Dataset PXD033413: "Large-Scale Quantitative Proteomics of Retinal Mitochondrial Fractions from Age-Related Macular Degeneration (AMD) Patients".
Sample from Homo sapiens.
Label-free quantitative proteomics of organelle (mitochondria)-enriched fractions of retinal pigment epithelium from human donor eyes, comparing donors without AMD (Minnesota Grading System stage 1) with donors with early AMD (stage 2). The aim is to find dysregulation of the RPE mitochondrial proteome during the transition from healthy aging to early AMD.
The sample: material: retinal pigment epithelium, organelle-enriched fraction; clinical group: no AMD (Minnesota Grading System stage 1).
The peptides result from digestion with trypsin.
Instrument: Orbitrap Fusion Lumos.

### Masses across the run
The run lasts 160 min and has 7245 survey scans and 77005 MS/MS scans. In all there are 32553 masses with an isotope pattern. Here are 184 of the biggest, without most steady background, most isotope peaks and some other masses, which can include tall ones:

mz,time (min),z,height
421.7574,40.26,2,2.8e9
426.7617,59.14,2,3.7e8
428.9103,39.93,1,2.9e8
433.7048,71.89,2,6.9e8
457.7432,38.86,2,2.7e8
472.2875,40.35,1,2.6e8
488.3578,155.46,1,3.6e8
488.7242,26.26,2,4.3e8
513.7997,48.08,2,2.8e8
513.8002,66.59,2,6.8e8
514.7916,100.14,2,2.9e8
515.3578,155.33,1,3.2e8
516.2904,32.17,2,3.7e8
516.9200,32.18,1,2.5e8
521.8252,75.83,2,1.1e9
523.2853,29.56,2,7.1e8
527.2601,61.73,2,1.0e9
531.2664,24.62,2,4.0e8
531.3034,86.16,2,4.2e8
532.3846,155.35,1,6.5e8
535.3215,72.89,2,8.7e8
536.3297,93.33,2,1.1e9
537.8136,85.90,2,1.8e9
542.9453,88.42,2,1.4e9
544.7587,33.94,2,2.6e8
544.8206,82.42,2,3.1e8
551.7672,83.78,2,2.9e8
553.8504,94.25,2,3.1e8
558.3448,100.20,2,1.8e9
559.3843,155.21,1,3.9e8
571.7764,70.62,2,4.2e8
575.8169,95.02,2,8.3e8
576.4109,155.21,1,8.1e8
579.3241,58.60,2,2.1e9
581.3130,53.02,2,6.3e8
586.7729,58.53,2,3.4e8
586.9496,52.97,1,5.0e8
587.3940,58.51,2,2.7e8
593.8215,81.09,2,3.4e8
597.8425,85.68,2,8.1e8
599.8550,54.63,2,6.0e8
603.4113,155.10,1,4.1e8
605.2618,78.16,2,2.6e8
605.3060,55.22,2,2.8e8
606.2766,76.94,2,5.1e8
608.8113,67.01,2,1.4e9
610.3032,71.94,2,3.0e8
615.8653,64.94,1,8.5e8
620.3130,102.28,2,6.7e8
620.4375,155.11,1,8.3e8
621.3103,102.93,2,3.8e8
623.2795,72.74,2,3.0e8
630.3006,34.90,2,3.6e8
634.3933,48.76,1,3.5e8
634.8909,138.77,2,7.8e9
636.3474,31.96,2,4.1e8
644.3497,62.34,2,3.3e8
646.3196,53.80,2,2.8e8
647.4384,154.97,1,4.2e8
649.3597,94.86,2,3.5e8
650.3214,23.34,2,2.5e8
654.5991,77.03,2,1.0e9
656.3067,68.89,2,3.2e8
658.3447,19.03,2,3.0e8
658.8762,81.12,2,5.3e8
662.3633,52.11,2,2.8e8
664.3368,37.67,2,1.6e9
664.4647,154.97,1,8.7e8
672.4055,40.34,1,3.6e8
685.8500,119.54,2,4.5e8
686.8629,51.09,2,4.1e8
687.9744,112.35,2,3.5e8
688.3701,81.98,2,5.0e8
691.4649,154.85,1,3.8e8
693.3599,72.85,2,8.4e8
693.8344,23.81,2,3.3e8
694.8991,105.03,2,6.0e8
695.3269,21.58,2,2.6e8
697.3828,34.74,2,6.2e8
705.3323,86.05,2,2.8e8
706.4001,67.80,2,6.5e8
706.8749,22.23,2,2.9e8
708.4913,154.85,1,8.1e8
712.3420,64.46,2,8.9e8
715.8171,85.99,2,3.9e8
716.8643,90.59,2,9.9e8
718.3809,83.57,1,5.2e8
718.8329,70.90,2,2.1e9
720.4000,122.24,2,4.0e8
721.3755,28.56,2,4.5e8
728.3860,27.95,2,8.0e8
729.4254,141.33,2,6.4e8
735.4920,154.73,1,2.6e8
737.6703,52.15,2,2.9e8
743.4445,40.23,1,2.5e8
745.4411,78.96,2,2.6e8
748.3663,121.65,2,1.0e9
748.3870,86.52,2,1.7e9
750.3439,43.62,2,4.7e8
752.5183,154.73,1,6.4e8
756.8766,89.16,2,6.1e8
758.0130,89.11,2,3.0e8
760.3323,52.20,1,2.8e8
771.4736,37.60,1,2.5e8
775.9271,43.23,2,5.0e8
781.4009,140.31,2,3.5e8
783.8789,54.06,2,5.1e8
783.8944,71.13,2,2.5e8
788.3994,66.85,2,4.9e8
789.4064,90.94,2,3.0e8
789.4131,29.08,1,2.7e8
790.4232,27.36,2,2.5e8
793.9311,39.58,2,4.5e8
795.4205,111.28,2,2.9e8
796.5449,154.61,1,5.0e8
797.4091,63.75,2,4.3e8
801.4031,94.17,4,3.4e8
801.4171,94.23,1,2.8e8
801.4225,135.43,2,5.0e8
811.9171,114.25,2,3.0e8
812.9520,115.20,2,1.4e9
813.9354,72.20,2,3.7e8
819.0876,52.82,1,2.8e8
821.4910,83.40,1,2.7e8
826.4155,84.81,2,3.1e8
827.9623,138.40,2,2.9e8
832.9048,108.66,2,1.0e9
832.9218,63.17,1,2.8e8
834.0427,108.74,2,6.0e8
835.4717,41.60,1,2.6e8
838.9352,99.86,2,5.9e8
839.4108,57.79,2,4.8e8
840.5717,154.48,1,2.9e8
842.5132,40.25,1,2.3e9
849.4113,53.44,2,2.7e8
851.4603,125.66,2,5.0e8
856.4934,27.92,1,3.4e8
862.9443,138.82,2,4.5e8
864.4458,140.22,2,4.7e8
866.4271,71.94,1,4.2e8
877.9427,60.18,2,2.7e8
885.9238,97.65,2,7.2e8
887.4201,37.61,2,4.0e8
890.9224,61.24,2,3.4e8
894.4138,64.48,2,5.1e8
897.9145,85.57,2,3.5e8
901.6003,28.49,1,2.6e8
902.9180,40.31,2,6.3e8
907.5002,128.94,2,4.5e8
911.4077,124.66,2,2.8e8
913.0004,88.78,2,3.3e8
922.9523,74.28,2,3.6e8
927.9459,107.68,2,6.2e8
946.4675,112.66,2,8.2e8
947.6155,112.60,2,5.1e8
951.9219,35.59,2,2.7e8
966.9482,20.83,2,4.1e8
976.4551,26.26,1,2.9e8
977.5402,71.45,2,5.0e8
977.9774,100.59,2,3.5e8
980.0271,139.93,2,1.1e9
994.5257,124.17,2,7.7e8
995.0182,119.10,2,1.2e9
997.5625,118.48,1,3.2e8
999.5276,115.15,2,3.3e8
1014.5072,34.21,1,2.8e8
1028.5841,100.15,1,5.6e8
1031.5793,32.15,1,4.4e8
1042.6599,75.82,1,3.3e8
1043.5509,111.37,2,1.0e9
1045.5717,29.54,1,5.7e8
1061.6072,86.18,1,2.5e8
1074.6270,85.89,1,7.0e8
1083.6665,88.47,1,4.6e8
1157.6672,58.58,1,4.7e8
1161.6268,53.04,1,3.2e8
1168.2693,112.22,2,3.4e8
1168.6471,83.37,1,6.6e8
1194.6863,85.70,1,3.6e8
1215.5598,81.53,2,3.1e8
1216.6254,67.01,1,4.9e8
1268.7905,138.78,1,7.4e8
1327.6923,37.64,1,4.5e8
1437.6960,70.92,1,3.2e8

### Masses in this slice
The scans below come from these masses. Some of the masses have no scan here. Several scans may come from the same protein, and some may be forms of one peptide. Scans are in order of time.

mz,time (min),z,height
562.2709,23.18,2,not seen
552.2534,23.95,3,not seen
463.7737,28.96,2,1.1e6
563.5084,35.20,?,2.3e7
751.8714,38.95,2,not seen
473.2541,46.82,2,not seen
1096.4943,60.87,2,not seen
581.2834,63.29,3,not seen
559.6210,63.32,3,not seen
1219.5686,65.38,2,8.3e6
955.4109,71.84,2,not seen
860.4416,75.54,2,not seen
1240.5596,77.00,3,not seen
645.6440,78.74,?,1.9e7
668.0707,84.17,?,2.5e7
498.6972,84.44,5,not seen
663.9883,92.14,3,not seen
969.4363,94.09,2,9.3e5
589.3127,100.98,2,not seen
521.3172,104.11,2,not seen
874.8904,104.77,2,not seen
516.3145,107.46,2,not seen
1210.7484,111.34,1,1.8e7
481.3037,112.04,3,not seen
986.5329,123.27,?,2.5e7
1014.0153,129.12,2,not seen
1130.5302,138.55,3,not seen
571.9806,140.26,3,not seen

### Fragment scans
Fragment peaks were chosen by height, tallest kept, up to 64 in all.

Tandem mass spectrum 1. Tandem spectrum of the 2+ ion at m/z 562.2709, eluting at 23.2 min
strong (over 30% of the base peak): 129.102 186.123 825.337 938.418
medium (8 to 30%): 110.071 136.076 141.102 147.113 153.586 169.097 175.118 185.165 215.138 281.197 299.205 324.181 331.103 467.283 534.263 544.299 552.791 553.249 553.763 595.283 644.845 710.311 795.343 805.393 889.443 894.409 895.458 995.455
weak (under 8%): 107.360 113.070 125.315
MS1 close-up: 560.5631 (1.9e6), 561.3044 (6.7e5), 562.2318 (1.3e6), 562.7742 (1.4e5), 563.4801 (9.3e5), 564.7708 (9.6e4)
Ranked matches:
  GKLDDYQER (99%)
Protein: Caprin-1 (CAPRIN1, Q14444)
Annotated peaks: y1 (175.118), y4 (595.283), y5 (710.311), y6 (825.337), y7 (938.418), b2 (186.123), b3 (299.205), b2-NH3 (169.097), b3-H2O (281.197), precursor-NH3++ (553.763), Y immonium (136.076)

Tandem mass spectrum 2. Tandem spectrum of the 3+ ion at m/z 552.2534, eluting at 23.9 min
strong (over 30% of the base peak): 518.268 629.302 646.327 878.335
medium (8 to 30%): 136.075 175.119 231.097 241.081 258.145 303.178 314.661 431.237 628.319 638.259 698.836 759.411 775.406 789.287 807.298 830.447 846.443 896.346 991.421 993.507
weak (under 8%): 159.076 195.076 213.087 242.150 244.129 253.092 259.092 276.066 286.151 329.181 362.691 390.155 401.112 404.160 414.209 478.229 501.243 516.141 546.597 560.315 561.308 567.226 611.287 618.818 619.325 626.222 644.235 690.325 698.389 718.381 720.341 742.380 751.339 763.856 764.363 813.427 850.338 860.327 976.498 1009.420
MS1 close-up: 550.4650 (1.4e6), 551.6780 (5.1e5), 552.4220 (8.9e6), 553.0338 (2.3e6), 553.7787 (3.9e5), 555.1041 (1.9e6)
Ranked matches:
  EEC[Carbamidomethyl]DKYALQSQQR (99%)
Protein: 3-ketoacyl-CoA thiolase, mitochondrial (ACAA2, P42765)
Annotated peaks: y1 (175.119), y2 (303.178), y3 (431.237), y4 (518.268), y5 (646.327), y6 (759.411), y7 (830.447), y8 (993.507), y9++ (561.308), y10++ (618.818), y11++ (698.836), b2 (259.092), b7 (896.346), b8 (1009.420), y2-NH3 (286.151), y3-NH3 (414.209), y4-NH3 (501.243), y5-H2O (628.319), y5-NH3 (629.302), y5-H2O++ (314.661), y6-NH3 (742.380), y7-NH3 (813.427), y11-NH3++ (690.325), b2-H2O (241.081), b3-H2O (401.112), b4-H2O (516.141), b5-H2O (644.235), b6-H2O (807.298), b7-H2O (878.335), b8-H2O (991.421), a2 (231.097), LQ internal (242.150), DK internal (244.129), C[Carbamidomethyl]D internal (276.066), LQS internal (329.181), C[Carbamidomethyl]DK internal (404.160), DKYA internal (478.229), C[Carbamidomethyl]DKY internal (567.226), Y immonium (136.075), y10++ M+1 (619.325)

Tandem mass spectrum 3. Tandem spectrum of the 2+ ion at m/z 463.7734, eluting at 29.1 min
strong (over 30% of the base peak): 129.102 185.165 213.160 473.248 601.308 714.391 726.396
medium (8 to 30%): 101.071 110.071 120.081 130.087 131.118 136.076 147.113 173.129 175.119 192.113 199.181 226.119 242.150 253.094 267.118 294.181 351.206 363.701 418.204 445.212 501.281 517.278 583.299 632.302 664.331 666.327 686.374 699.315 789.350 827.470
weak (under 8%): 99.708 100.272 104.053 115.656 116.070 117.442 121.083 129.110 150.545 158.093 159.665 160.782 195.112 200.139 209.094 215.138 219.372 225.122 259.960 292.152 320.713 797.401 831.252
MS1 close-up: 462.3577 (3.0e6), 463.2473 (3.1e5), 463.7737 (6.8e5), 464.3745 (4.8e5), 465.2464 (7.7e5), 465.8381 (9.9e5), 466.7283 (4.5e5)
Ranked matches:
  VLIQPSNR (99%)
Protein: Alpha-aminoadipic semialdehyde synthase, mitochondrial (AASS, Q9UDR5)
Annotated peaks: y1 (175.119), y4 (473.248), y5 (601.308), y6 (714.391), y7 (827.470), b2 (213.160), y1-NH3 (158.093), y5-H2O (583.299), y5-H2O++ (292.152), a2 (185.165), Q immonium (101.071)

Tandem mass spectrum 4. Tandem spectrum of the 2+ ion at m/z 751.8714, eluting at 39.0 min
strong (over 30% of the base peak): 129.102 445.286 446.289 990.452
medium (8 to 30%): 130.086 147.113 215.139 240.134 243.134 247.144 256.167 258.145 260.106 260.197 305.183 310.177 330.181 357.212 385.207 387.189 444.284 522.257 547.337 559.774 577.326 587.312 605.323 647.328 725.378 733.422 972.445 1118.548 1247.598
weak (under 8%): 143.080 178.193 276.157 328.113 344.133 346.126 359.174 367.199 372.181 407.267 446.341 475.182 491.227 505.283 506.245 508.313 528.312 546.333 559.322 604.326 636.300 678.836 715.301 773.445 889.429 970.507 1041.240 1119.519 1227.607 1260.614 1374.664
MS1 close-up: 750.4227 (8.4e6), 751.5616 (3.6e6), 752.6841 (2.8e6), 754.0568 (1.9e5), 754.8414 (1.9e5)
Ranked matches:
  AALEKPMDLEEEK (99%)
Protein: Calmegin (CLGN, O14967)
Annotated peaks: y1 (147.113), y2 (276.157), y5 (647.328), y8 (990.452), y9 (1118.548), y9++ (559.774), y10 (1247.598), b2 (143.080), b3 (256.167), b4 (385.207), b11 (1227.607), y1-H2O (129.102), y1-NH3 (130.086), y2-H2O (258.145), y3-H2O (387.189), y8-H2O (972.445), b4-H2O (367.199), a4 (357.212), LEE internal (372.181), PMDLEE internal (715.301)

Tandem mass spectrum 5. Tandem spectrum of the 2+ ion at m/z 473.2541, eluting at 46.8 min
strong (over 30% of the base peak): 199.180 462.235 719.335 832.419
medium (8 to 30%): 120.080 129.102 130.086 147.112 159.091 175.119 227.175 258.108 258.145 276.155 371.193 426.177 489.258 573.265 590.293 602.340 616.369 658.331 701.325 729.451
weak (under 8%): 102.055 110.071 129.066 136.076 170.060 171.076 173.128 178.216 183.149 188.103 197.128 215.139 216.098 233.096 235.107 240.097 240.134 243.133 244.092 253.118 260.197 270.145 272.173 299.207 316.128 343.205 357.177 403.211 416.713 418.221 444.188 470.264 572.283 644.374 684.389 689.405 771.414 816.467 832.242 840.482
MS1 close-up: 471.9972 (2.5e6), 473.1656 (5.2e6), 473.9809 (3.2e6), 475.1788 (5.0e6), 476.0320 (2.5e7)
Ranked matches:
  LLEQWEK (99%)
Protein: LRP chaperone MESD (MESD, Q14696) (or a close relative)
Annotated peaks: y1 (147.112), y2 (276.155), y3 (462.235), y4 (590.293), y5 (719.335), y6 (832.419), y6++ (416.713), b2 (227.175), y1-H2O (129.102), y1-NH3 (130.086), y2-H2O (258.145), y4-H2O (572.283), y4-NH3 (573.265), y5-H2O (701.325), a2 (199.180), LE-CO internal (215.139), EQ-H2O internal (240.097), LE internal (243.133), EQ internal (258.108), WE internal (316.128), LEQ internal (371.193), EQW-H2O internal (426.177), EQW internal (444.188), E immonium (102.055), W immonium (159.091)

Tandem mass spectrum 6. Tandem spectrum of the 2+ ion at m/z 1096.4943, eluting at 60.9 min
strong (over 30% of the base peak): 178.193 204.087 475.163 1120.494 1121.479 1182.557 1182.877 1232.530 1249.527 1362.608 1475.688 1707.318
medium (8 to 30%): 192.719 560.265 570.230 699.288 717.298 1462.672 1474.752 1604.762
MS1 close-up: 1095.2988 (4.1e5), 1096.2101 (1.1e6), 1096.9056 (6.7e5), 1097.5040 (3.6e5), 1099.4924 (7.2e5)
Ranked matches:
  SEEEIEIIEGQEESNQSNK (90%)
Protein: Calmegin (CLGN, O14967)
Annotated peaks: y10 (1120.494), y11 (1249.527), y12 (1362.608), y13 (1475.688), y14 (1604.762), b4 (475.163), b6 (717.298), b5-H2O (570.230), b6-H2O (699.288)

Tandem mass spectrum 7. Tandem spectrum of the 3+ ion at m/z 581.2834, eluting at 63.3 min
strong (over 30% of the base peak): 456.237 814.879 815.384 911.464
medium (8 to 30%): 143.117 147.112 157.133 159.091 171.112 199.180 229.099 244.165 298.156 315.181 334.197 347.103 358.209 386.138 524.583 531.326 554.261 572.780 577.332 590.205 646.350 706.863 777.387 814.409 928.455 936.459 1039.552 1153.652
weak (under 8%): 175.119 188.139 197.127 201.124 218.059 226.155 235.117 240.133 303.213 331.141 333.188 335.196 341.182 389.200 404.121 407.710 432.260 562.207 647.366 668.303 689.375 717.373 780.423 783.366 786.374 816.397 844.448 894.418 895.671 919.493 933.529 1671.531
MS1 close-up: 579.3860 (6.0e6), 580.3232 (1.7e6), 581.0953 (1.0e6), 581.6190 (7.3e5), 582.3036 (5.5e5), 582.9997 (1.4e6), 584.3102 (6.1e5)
Ranked matches:
  IGC[Carbamidomethyl]GEWKPPMIDNPK (99%)
Protein: Calmegin (CLGN, O14967)
Annotated peaks: y1 (147.112), y2 (244.165), y3 (358.209), y6 (717.373), y7 (814.409), y7++ (407.710), y8 (911.464), y8++ (456.237), y9 (1039.552), y13++ (786.374), y13+++ (524.583), y14++ (814.879), b2 (171.112), b3 (331.141), y2-H2O (226.155), y3-NH3 (341.182), a2 (143.117), GC[Carbamidomethyl] internal (218.059), PM internal (229.099), WK internal (315.181), C[Carbamidomethyl]GE internal (347.103), GC[Carbamidomethyl]GE internal (404.121), PPMID internal (554.261), PPMIDN internal (668.303), W immonium (159.091), y14++ M+1 (815.384)

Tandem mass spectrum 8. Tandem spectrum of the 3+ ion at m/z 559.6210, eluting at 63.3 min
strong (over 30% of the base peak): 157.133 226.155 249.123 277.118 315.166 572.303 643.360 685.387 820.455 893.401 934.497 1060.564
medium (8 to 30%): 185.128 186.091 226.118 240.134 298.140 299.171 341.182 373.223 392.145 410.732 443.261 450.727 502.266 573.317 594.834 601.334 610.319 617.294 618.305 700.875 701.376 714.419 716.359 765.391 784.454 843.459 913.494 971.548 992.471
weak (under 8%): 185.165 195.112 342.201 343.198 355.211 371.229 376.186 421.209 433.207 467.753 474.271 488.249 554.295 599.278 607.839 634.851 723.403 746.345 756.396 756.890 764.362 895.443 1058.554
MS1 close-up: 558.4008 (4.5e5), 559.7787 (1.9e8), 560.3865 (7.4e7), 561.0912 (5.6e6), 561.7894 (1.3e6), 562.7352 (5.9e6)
Ranked matches:
  FEDPKFEVIEKPQA (99%)
Protein: ATP synthase peripheral stalk subunit F6, mitochondrial (ATP5PF, P18859)
Annotated peaks: y3 (315.166), y4 (443.261), y5 (572.303), y6 (685.387), y6++ (343.198), y7 (784.454), y8 (913.494), y9 (1060.564), y10++ (594.834), y11++ (643.360), y12++ (700.875), y13++ (765.391), b2 (277.118), b3 (392.145), b5 (617.294), b6 (764.362), b7 (893.401), b8 (992.471), y3-NH3 (298.140), y5-H2O (554.295), y11-NH3++ (634.851), y13-H2O++ (756.396), b5-H2O (599.278), b6-H2O (746.345), a2 (249.123), PQ internal (226.118), PK internal (226.155), DPK internal (341.182), EVI internal (342.201), IEK internal (371.229), PKF internal (373.223), FEV internal (376.186), DPKF internal (488.249), PKFE internal (502.266), PKFEV internal (601.334), PKFEVI internal (714.419), y12++ M+1 (701.376)

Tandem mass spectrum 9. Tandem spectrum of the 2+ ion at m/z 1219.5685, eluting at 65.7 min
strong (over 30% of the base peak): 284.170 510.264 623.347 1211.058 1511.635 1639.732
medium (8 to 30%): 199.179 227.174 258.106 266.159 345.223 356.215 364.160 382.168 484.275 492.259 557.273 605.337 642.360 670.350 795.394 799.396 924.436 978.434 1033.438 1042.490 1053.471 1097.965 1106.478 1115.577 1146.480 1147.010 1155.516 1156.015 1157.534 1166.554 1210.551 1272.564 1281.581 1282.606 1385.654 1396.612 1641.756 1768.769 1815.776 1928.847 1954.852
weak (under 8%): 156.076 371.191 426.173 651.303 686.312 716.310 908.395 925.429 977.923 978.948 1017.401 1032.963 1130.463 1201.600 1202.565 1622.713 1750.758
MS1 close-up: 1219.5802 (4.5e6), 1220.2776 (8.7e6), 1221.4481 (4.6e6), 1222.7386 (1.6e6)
Compared with scan 5, the neutral mass is about 1492.63 Da heavier. Recurring here: that scan's b2. Moved by the same mass: scan 5's y1 to 1639.732 (y14 here), y2 to 1768.769 (y15 here), y3 to 1954.852 (y16 here).
Ranked matches:
  LLEQWEKDDDIEEGDLPEHK (99%)
Protein: LRP chaperone MESD (MESD, Q14696)
Annotated peaks: y2 (284.170), y4 (510.264), y5 (623.347), y7 (795.394), y8 (924.436), y9 (1053.471), y10 (1166.554), y11 (1281.581), y12 (1396.612), y13 (1511.635), y14 (1639.732), y15 (1768.769), y16 (1954.852), y16++ (977.923), y18++ (1106.478), b2 (227.174), b3 (356.215), b4 (484.275), b5 (670.350), b6 (799.396), b9 (1157.534), b10 (1272.564), b11 (1385.654), b15 (1815.776), b15++ (908.395), b16 (1928.847), y2-H2O (266.159), y4-H2O (492.259), y5-H2O (605.337), y14-NH3 (1622.713), y15-H2O (1750.758), y17-H2O++ (1032.963), y17-NH3++ (1033.438), y18-NH3++ (1097.965), a2 (199.179), a5 (642.360), precursor-H2O++ (1210.551), precursor-NH3++ (1211.058), EQ internal (258.106), PEH internal (364.160), LEQ internal (371.191)

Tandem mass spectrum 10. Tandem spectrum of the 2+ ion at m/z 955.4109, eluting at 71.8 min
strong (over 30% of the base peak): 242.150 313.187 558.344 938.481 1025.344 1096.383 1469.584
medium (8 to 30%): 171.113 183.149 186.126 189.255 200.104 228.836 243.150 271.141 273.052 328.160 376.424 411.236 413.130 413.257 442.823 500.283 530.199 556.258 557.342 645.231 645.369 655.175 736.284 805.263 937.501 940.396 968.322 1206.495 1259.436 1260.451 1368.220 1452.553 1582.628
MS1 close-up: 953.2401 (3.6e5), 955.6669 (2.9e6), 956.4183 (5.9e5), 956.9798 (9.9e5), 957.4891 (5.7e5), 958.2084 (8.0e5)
Ranked matches:
  GIAAQPLYAGYC[Carbamidomethyl]N[Deamidated]HENM (90%)
  GIAAQPLYAGYC[Carbamidomethyl]NHEN[Deamidated]M (10%)
Positional isomers that this scan does not fully resolve.
Protein: Beta-hexosaminidase subunit beta (HEXB, P07686)
Annotated peaks (top candidate): y4 (530.199), y5 (645.231), y6 (805.263), y7 (968.322), y8 (1025.344), y9 (1096.383), y10 (1259.436), y12 (1469.584), b2 (171.113), b3 (242.150), b4 (313.187), y12-NH3 (1452.553), AQ internal (200.104), AAQ internal (271.141)

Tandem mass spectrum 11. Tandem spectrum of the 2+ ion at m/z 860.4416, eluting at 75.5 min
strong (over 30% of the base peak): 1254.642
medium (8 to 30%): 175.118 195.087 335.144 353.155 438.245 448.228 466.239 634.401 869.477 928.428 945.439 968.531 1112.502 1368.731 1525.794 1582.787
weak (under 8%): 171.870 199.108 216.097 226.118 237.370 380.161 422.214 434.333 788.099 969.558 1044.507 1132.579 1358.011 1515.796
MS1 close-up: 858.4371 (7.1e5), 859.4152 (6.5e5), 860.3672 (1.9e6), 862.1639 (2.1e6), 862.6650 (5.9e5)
Ranked matches:
  HGGTIPIVPTAEFQD[Dehydrated]R (25%)
  HGGTIPIVPT[Dehydrated]AEFQDR (10%)
Positional isomers that this scan does not fully resolve.
Protein: Glutamate dehydrogenase 1, mitochondrial (GLUD1, P00367), if the peptide is right
Annotated peaks (top candidate): y1 (175.118), y8 (945.439), y9 (1044.507), y11 (1254.642), y14 (1525.794), b2 (195.087), b4 (353.155), b5 (466.239), b4-H2O (335.144), b5-H2O (448.228), a5 (438.245), PT internal (199.108), GGT internal (216.097)

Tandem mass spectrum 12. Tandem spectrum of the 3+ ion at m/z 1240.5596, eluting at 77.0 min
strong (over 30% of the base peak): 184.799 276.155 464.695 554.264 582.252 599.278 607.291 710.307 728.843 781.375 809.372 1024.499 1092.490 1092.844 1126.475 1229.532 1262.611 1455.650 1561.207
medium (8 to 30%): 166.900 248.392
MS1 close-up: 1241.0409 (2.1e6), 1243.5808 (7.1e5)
Ranked matches: no confident match

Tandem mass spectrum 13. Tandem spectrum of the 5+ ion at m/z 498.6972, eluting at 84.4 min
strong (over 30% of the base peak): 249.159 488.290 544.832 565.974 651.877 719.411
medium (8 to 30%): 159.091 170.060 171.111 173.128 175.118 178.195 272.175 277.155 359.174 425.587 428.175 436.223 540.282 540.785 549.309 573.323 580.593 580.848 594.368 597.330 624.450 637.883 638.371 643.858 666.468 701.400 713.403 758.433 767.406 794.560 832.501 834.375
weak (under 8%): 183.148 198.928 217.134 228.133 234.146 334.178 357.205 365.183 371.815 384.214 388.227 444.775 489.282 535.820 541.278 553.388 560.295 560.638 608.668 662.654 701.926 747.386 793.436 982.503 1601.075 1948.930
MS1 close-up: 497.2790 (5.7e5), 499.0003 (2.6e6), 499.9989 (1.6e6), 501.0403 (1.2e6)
Ranked matches:
  GILRIIKPC[Carbamidomethyl]NHVLSLSFPIRR (99%)
Protein: Glutamate dehydrogenase 1, mitochondrial (GLUD1, P00367) (or a close relative)
Annotated peaks: y1 (175.118), y6++ (388.227), y7++ (444.775), y8++ (488.290), y9++ (544.832), y10++ (594.368), y14+++ (565.974), y15+++ (608.668), b2 (171.111), b5 (553.388), b6 (666.468), b7 (794.560), b11++ (651.877), b12++ (701.400), y6-NH3 (758.433), y9-H2O++ (535.820)
Further peaks fit a co-eluting peptide: YLGLLAMSK (2+, m/z 498.28): y2 (234.146), b2 (277.155), b3 (334.178), y3 (365.183), y4 (436.223), y5 (549.309), y7 (719.411), y8 (832.501)

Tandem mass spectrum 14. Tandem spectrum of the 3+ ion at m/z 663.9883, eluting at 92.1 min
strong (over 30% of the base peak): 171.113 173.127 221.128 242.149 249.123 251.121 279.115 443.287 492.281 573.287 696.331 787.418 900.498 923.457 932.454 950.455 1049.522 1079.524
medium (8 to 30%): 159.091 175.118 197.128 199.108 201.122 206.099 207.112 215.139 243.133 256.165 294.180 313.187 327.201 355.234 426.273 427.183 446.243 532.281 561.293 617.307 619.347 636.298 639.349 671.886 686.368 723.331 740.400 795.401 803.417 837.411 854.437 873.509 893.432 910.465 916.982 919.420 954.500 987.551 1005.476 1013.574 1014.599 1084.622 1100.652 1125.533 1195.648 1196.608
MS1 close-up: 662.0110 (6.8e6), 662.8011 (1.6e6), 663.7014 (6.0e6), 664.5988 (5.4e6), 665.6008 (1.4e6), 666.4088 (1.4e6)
Ranked matches:
  LKQMFGNADMNTFPTFK (90%)
Protein: ATP synthase peripheral stalk subunit F6, mitochondrial (ATP5PF, P18859)
Annotated peaks: y2 (294.180), y4 (492.281), y5 (639.349), y6 (740.400), y7 (854.437), b9 (1005.476), y7-NH3 (837.411)
Further peaks fit a co-eluting peptide: AVAALLTIPEAEK (2+, m/z 663.39): b2 (171.113), b3 (242.149), b4 (313.187), y5 (573.287), y6 (686.368), y7 (787.418), y8 (900.498), y10 (1084.622)

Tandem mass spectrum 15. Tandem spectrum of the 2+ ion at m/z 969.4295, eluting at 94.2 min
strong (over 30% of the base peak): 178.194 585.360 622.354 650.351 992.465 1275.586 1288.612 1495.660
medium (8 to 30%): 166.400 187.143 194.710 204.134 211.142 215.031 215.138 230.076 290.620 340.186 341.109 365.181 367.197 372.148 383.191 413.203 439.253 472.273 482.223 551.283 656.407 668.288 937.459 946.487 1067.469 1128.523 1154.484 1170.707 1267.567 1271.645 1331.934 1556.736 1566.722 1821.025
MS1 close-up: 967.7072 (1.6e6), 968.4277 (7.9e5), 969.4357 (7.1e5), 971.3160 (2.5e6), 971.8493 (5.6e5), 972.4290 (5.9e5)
Ranked matches:
  AANDAGYFN[Ammonia-loss]DEMAPIEVK (35%)
Protein: 3-ketoacyl-CoA thiolase, mitochondrial (ACAA2, P42765), if the peptide is right
Annotated peaks: y5 (585.360), y6 (656.407), y10 (1128.523), y11 (1275.586), y13 (1495.660), y14 (1566.722), b4 (372.148)

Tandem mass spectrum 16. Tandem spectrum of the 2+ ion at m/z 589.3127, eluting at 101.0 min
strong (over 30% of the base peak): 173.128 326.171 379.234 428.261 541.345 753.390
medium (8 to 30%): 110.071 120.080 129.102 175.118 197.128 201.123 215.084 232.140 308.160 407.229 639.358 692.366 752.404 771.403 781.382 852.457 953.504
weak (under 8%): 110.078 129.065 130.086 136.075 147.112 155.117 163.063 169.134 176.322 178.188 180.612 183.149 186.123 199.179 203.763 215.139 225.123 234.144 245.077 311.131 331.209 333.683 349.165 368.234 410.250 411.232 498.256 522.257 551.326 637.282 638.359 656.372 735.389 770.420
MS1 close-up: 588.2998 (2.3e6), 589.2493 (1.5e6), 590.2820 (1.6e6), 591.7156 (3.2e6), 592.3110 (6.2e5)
Ranked matches: not identified

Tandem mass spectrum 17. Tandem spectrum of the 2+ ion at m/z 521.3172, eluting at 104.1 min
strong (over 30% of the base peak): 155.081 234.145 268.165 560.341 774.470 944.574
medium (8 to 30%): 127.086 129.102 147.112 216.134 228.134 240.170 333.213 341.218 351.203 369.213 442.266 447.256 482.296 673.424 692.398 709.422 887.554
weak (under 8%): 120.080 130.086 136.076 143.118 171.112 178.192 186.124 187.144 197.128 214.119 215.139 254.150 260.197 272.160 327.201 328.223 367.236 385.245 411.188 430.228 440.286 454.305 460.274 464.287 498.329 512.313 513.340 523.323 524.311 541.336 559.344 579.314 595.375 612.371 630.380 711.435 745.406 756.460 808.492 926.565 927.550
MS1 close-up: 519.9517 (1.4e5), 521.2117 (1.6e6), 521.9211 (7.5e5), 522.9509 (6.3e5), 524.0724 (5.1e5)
Ranked matches:
  PGITLLNVSK (99%)
Protein: Large ribosomal subunit protein uL4 (RPL4, P36578)
Annotated peaks: y1 (147.112), y2 (234.145), y3 (333.213), y4 (447.256), y5 (560.341), y6 (673.424), y7 (774.470), y8 (887.554), y9 (944.574), b2 (155.081), b3 (268.165), b4 (369.213), b5 (482.296), b6 (595.375), b7 (709.422), b8 (808.492), y1-H2O (129.102), y1-NH3 (130.086), y2-H2O (216.134), y4-NH3 (430.228), y5-NH3++ (272.160), y7-H2O (756.460), y9-H2O (926.565), y9-NH3 (927.550), b4-H2O (351.203), b5-H2O (464.287), b7-NH3 (692.398), a2 (127.086), a3 (240.170), a4 (341.218), a5 (454.305), precursor-H2O++ (512.313), GI-CO internal (143.118), GI internal (171.112), NV-CO internal (186.124), IT-CO internal (187.144), IT-H2O internal (197.128), NV internal (214.119), IT internal (215.139), LN internal (228.134), LNV internal (327.201), ITL internal (328.223), GITL internal (385.245), LLNV internal (440.286), TLLN internal (442.266)

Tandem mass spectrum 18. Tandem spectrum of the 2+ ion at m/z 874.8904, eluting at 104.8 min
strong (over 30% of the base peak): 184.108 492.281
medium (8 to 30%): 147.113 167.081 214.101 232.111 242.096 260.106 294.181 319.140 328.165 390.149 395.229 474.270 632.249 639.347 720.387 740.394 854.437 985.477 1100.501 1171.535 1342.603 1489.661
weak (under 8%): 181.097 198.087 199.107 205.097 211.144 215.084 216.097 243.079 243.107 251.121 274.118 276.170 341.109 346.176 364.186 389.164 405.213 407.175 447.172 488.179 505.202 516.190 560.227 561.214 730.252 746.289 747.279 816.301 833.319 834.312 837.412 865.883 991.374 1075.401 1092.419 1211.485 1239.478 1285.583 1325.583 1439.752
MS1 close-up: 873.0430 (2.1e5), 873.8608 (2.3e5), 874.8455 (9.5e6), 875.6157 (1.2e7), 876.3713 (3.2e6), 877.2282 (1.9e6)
Compared with scan 14, the neutral mass is about 241.18 Da lighter. Recurring here: scan 14's y2, y4, y5, y6 and y7.
Ranked matches:
  QMFGNADMNTFPTFK (99%)
Protein: ATP synthase peripheral stalk subunit F6, mitochondrial (ATP5PF, P18859)
Annotated peaks: y1 (147.113), y2 (294.181), y3 (395.229), y4 (492.281), y5 (639.347), y6 (740.394), y7 (854.437), y8 (985.477), y9 (1100.501), y10 (1171.535), y11 (1285.583), y12 (1342.603), y13 (1489.661), b2 (260.106), b3 (407.175), y2-H2O (276.170), y4-H2O (474.270), y7-NH3 (837.412), y12-NH3 (1325.583), b2-H2O (242.096), b2-NH3 (243.079), b3-H2O (389.164), b3-NH3 (390.149), b4-NH3 (447.172), b5-H2O (560.227), b5-NH3 (561.214), b6-NH3 (632.249), b7-H2O (746.289), b7-NH3 (747.279), b9-H2O (991.374), b10-H2O (1092.419), b11-H2O (1239.478), a2 (232.111), precursor-H2O++ (865.883), PT-H2O internal (181.097), NT-H2O internal (198.087), PT internal (199.107), FG internal (205.097), NT internal (216.097), GNA internal (243.107), FGN internal (319.140), TFP-H2O internal (328.165), TFP internal (346.176)

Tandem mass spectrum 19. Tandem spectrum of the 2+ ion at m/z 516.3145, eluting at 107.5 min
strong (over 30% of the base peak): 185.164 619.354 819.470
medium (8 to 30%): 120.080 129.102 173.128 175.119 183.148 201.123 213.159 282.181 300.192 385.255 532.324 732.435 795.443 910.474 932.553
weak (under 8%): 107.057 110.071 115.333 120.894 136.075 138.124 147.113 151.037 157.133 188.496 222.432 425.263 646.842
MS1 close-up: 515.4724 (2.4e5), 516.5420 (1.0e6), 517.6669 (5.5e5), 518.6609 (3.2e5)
Ranked matches:
  VLSLSFPIR (99%)
Protein: Glutamate dehydrogenase 1, mitochondrial (GLUD1, P00367) (or a close relative)
Annotated peaks: y1 (175.119), y3 (385.255), y4 (532.324), y5 (619.354), y6 (732.435), y7 (819.470), y8 (932.553), b2 (213.159), b3 (300.192), b3-H2O (282.181), a2 (185.164), LS-CO internal (173.128), LS internal (201.123), F immonium (120.080)

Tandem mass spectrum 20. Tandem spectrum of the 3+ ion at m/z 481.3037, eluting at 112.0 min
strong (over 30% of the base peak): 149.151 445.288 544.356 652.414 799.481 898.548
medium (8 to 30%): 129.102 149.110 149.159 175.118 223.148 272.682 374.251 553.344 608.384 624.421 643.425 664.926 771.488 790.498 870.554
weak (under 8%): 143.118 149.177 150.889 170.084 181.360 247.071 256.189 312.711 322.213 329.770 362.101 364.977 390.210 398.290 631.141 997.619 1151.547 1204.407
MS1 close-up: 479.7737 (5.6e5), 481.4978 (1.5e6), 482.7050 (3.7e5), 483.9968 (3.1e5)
Ranked matches:
  [Acetyl]-ALLRGVFVVAAKR (99%)
Protein: 3-ketoacyl-CoA thiolase, mitochondrial (ACAA2, P42765)
Annotated peaks: y1 (175.118), y3 (374.251), y4 (445.288), y4++ (223.148), y5 (544.356), y5++ (272.682), y6 (643.425), y6++ (322.213), y7 (790.498), y11++ (608.384), y12++ (664.926), b5 (553.344), b6 (652.414), b7 (799.481), b8 (898.548), b9 (997.619), a6 (624.421), a7 (771.488), a8 (870.554)

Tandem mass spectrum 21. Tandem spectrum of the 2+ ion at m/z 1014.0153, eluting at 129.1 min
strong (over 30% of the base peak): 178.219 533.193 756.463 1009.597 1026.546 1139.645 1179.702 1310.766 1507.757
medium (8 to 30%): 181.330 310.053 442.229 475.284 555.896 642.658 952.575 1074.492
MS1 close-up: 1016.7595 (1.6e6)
Ranked matches:
  SGC[Carbamidomethyl]DPSIMGIGPVPAISGALK (90%)
Protein: 3-ketoacyl-CoA thiolase, mitochondrial (ACAA2, P42765)
Annotated peaks: y5 (475.284), y8 (756.463), y10 (952.575), y11 (1009.597), y13 (1179.702)

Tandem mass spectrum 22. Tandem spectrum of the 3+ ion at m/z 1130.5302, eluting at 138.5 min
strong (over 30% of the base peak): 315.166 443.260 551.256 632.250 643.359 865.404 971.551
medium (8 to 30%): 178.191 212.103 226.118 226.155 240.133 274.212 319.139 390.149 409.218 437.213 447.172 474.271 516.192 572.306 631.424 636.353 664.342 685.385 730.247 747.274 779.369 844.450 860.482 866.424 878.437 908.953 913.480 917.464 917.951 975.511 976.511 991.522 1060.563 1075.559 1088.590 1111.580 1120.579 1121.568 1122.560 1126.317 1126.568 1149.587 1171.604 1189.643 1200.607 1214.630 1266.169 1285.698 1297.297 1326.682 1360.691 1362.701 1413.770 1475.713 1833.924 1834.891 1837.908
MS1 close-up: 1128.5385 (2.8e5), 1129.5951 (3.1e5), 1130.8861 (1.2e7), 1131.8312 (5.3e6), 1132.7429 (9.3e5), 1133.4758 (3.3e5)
Relative to scan 8, this peptide measures about 1712.73 Da heavier. Recurring here: that scan's y3, y4, y5, y6, y9 and y11++.
Ranked matches:
  [Gln->pyro-Glu]-QMFGNADMNTFPTFKFEDPKFEVIEKPQA (90%)
Protein: ATP synthase peripheral stalk subunit F6, mitochondrial (ATP5PF, P18859)
Annotated peaks: y3 (315.166), y4 (443.260), y5 (572.306), y6 (685.385), y9 (1060.563), y11++ (643.359), y16++ (976.511), y18++ (1075.559), b3 (390.149), b4 (447.172), b6 (632.250), b7 (747.274), b7-NH3 (730.247), FGN internal (319.139), PTFK internal (474.271)

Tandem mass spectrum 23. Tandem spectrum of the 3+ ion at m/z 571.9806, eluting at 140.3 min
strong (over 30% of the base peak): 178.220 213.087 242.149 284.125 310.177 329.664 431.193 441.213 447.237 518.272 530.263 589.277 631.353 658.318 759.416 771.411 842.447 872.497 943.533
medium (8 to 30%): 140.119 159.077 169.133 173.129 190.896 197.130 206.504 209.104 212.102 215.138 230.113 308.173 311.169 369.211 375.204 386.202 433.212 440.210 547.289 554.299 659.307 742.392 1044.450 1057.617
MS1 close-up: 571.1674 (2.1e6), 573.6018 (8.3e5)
Ranked matches:
  PDAFVQLALQLAHYK (99%)
Protein: Carnitine O-palmitoyltransferase 1, liver isoform (CPT1A, P50416)
Annotated peaks: y2 (310.177), y3 (447.237), y4 (518.272), y5 (631.353), y6 (759.416), y7 (872.497), y8 (943.533), b2 (213.087), b3 (284.125), b4 (431.193), b5 (530.263), b6 (658.318), b7 (771.411), b8 (842.447), y6-NH3 (742.392), AH internal (209.104), QL internal (242.149), FVQ internal (375.204), DAFV internal (433.212)

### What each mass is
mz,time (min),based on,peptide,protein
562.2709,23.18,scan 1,GKLDDYQER,CAPRIN1
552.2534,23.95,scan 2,EEC[Carbamidomethyl]DKYALQSQQR,ACAA2
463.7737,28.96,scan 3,VLIQPSNR,AASS
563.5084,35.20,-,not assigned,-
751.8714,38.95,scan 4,AALEKPMDLEEEK,CLGN
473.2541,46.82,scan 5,LLEQWEK,MESD (or a close relative)
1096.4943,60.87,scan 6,SEEEIEIIEGQEESNQSNK,CLGN
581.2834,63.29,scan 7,IGC[Carbamidomethyl]GEWKPPMIDNPK,CLGN
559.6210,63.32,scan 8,FEDPKFEVIEKPQA,ATP5PF
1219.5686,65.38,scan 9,LLEQWEKDDDIEEGDLPEHK,MESD
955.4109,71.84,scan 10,GIAAQPLYAGYC[Carbamidomethyl]N[Deamidated]HENM (site uncertain),HEXB
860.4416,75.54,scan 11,HGGTIPIVPTAEFQD[Dehydrated]R (only a guess),"GLUD1, if the peptide is right"
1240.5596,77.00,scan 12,not assigned,-
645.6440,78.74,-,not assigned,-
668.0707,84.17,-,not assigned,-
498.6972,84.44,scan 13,GILRIIKPC[Carbamidomethyl]NHVLSLSFPIRR,GLUD1 (or a close relative)
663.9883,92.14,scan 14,LKQMFGNADMNTFPTFK,ATP5PF
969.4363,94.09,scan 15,AANDAGYFN[Ammonia-loss]DEMAPIEVK (only a guess),"ACAA2, if the peptide is right"
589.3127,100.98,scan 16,not assigned,-
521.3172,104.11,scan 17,PGITLLNVSK,RPL4
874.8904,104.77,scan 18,QMFGNADMNTFPTFK,ATP5PF
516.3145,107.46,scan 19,VLSLSFPIR,GLUD1 (or a close relative)
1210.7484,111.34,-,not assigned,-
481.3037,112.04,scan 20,[Acetyl]-ALLRGVFVVAAKR,ACAA2
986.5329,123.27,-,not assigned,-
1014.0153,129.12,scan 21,SGC[Carbamidomethyl]DPSIMGIGPVPAISGALK,ACAA2
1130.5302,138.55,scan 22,[Gln->pyro-Glu]-QMFGNADMNTFPTFKFEDPKFEVIEKPQA,ATP5PF
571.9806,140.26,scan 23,PDAFVQLALQLAHYK,CPT1A

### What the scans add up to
- Scans 2, 20 and 21: 3 peptides of 3-ketoacyl-CoA thiolase, mitochondrial (ACAA2, P42765). These scans cover residues 2-14, 177-189 and 285-305 of its 397 residues. Scan 15 may belong here too.
- Scans 4, 6 and 7: 3 peptides of Calmegin (CLGN, O14967). These scans cover residues 353-367, 528-540 and 560-578 of its 610 residues.
- Scans 5 and 9: 2 peptides of LRP chaperone MESD (MESD, Q14696). These scans cover residues 66-85 of its 234 residues. 1 of the peptides could also come from a close relative.
- Scans 8, 14, 18 and 22: 4 peptides of ATP synthase peripheral stalk subunit F6, mitochondrial (ATP5PF, P18859). These scans cover residues 78-108 of its 108 residues.
- Scans 13 and 19: 2 peptides of Glutamate dehydrogenase 1, mitochondrial (GLUD1, P00367). These scans cover residues 104-124 of its 558 residues. Each could also come from a close relative. Scan 11 may belong here too.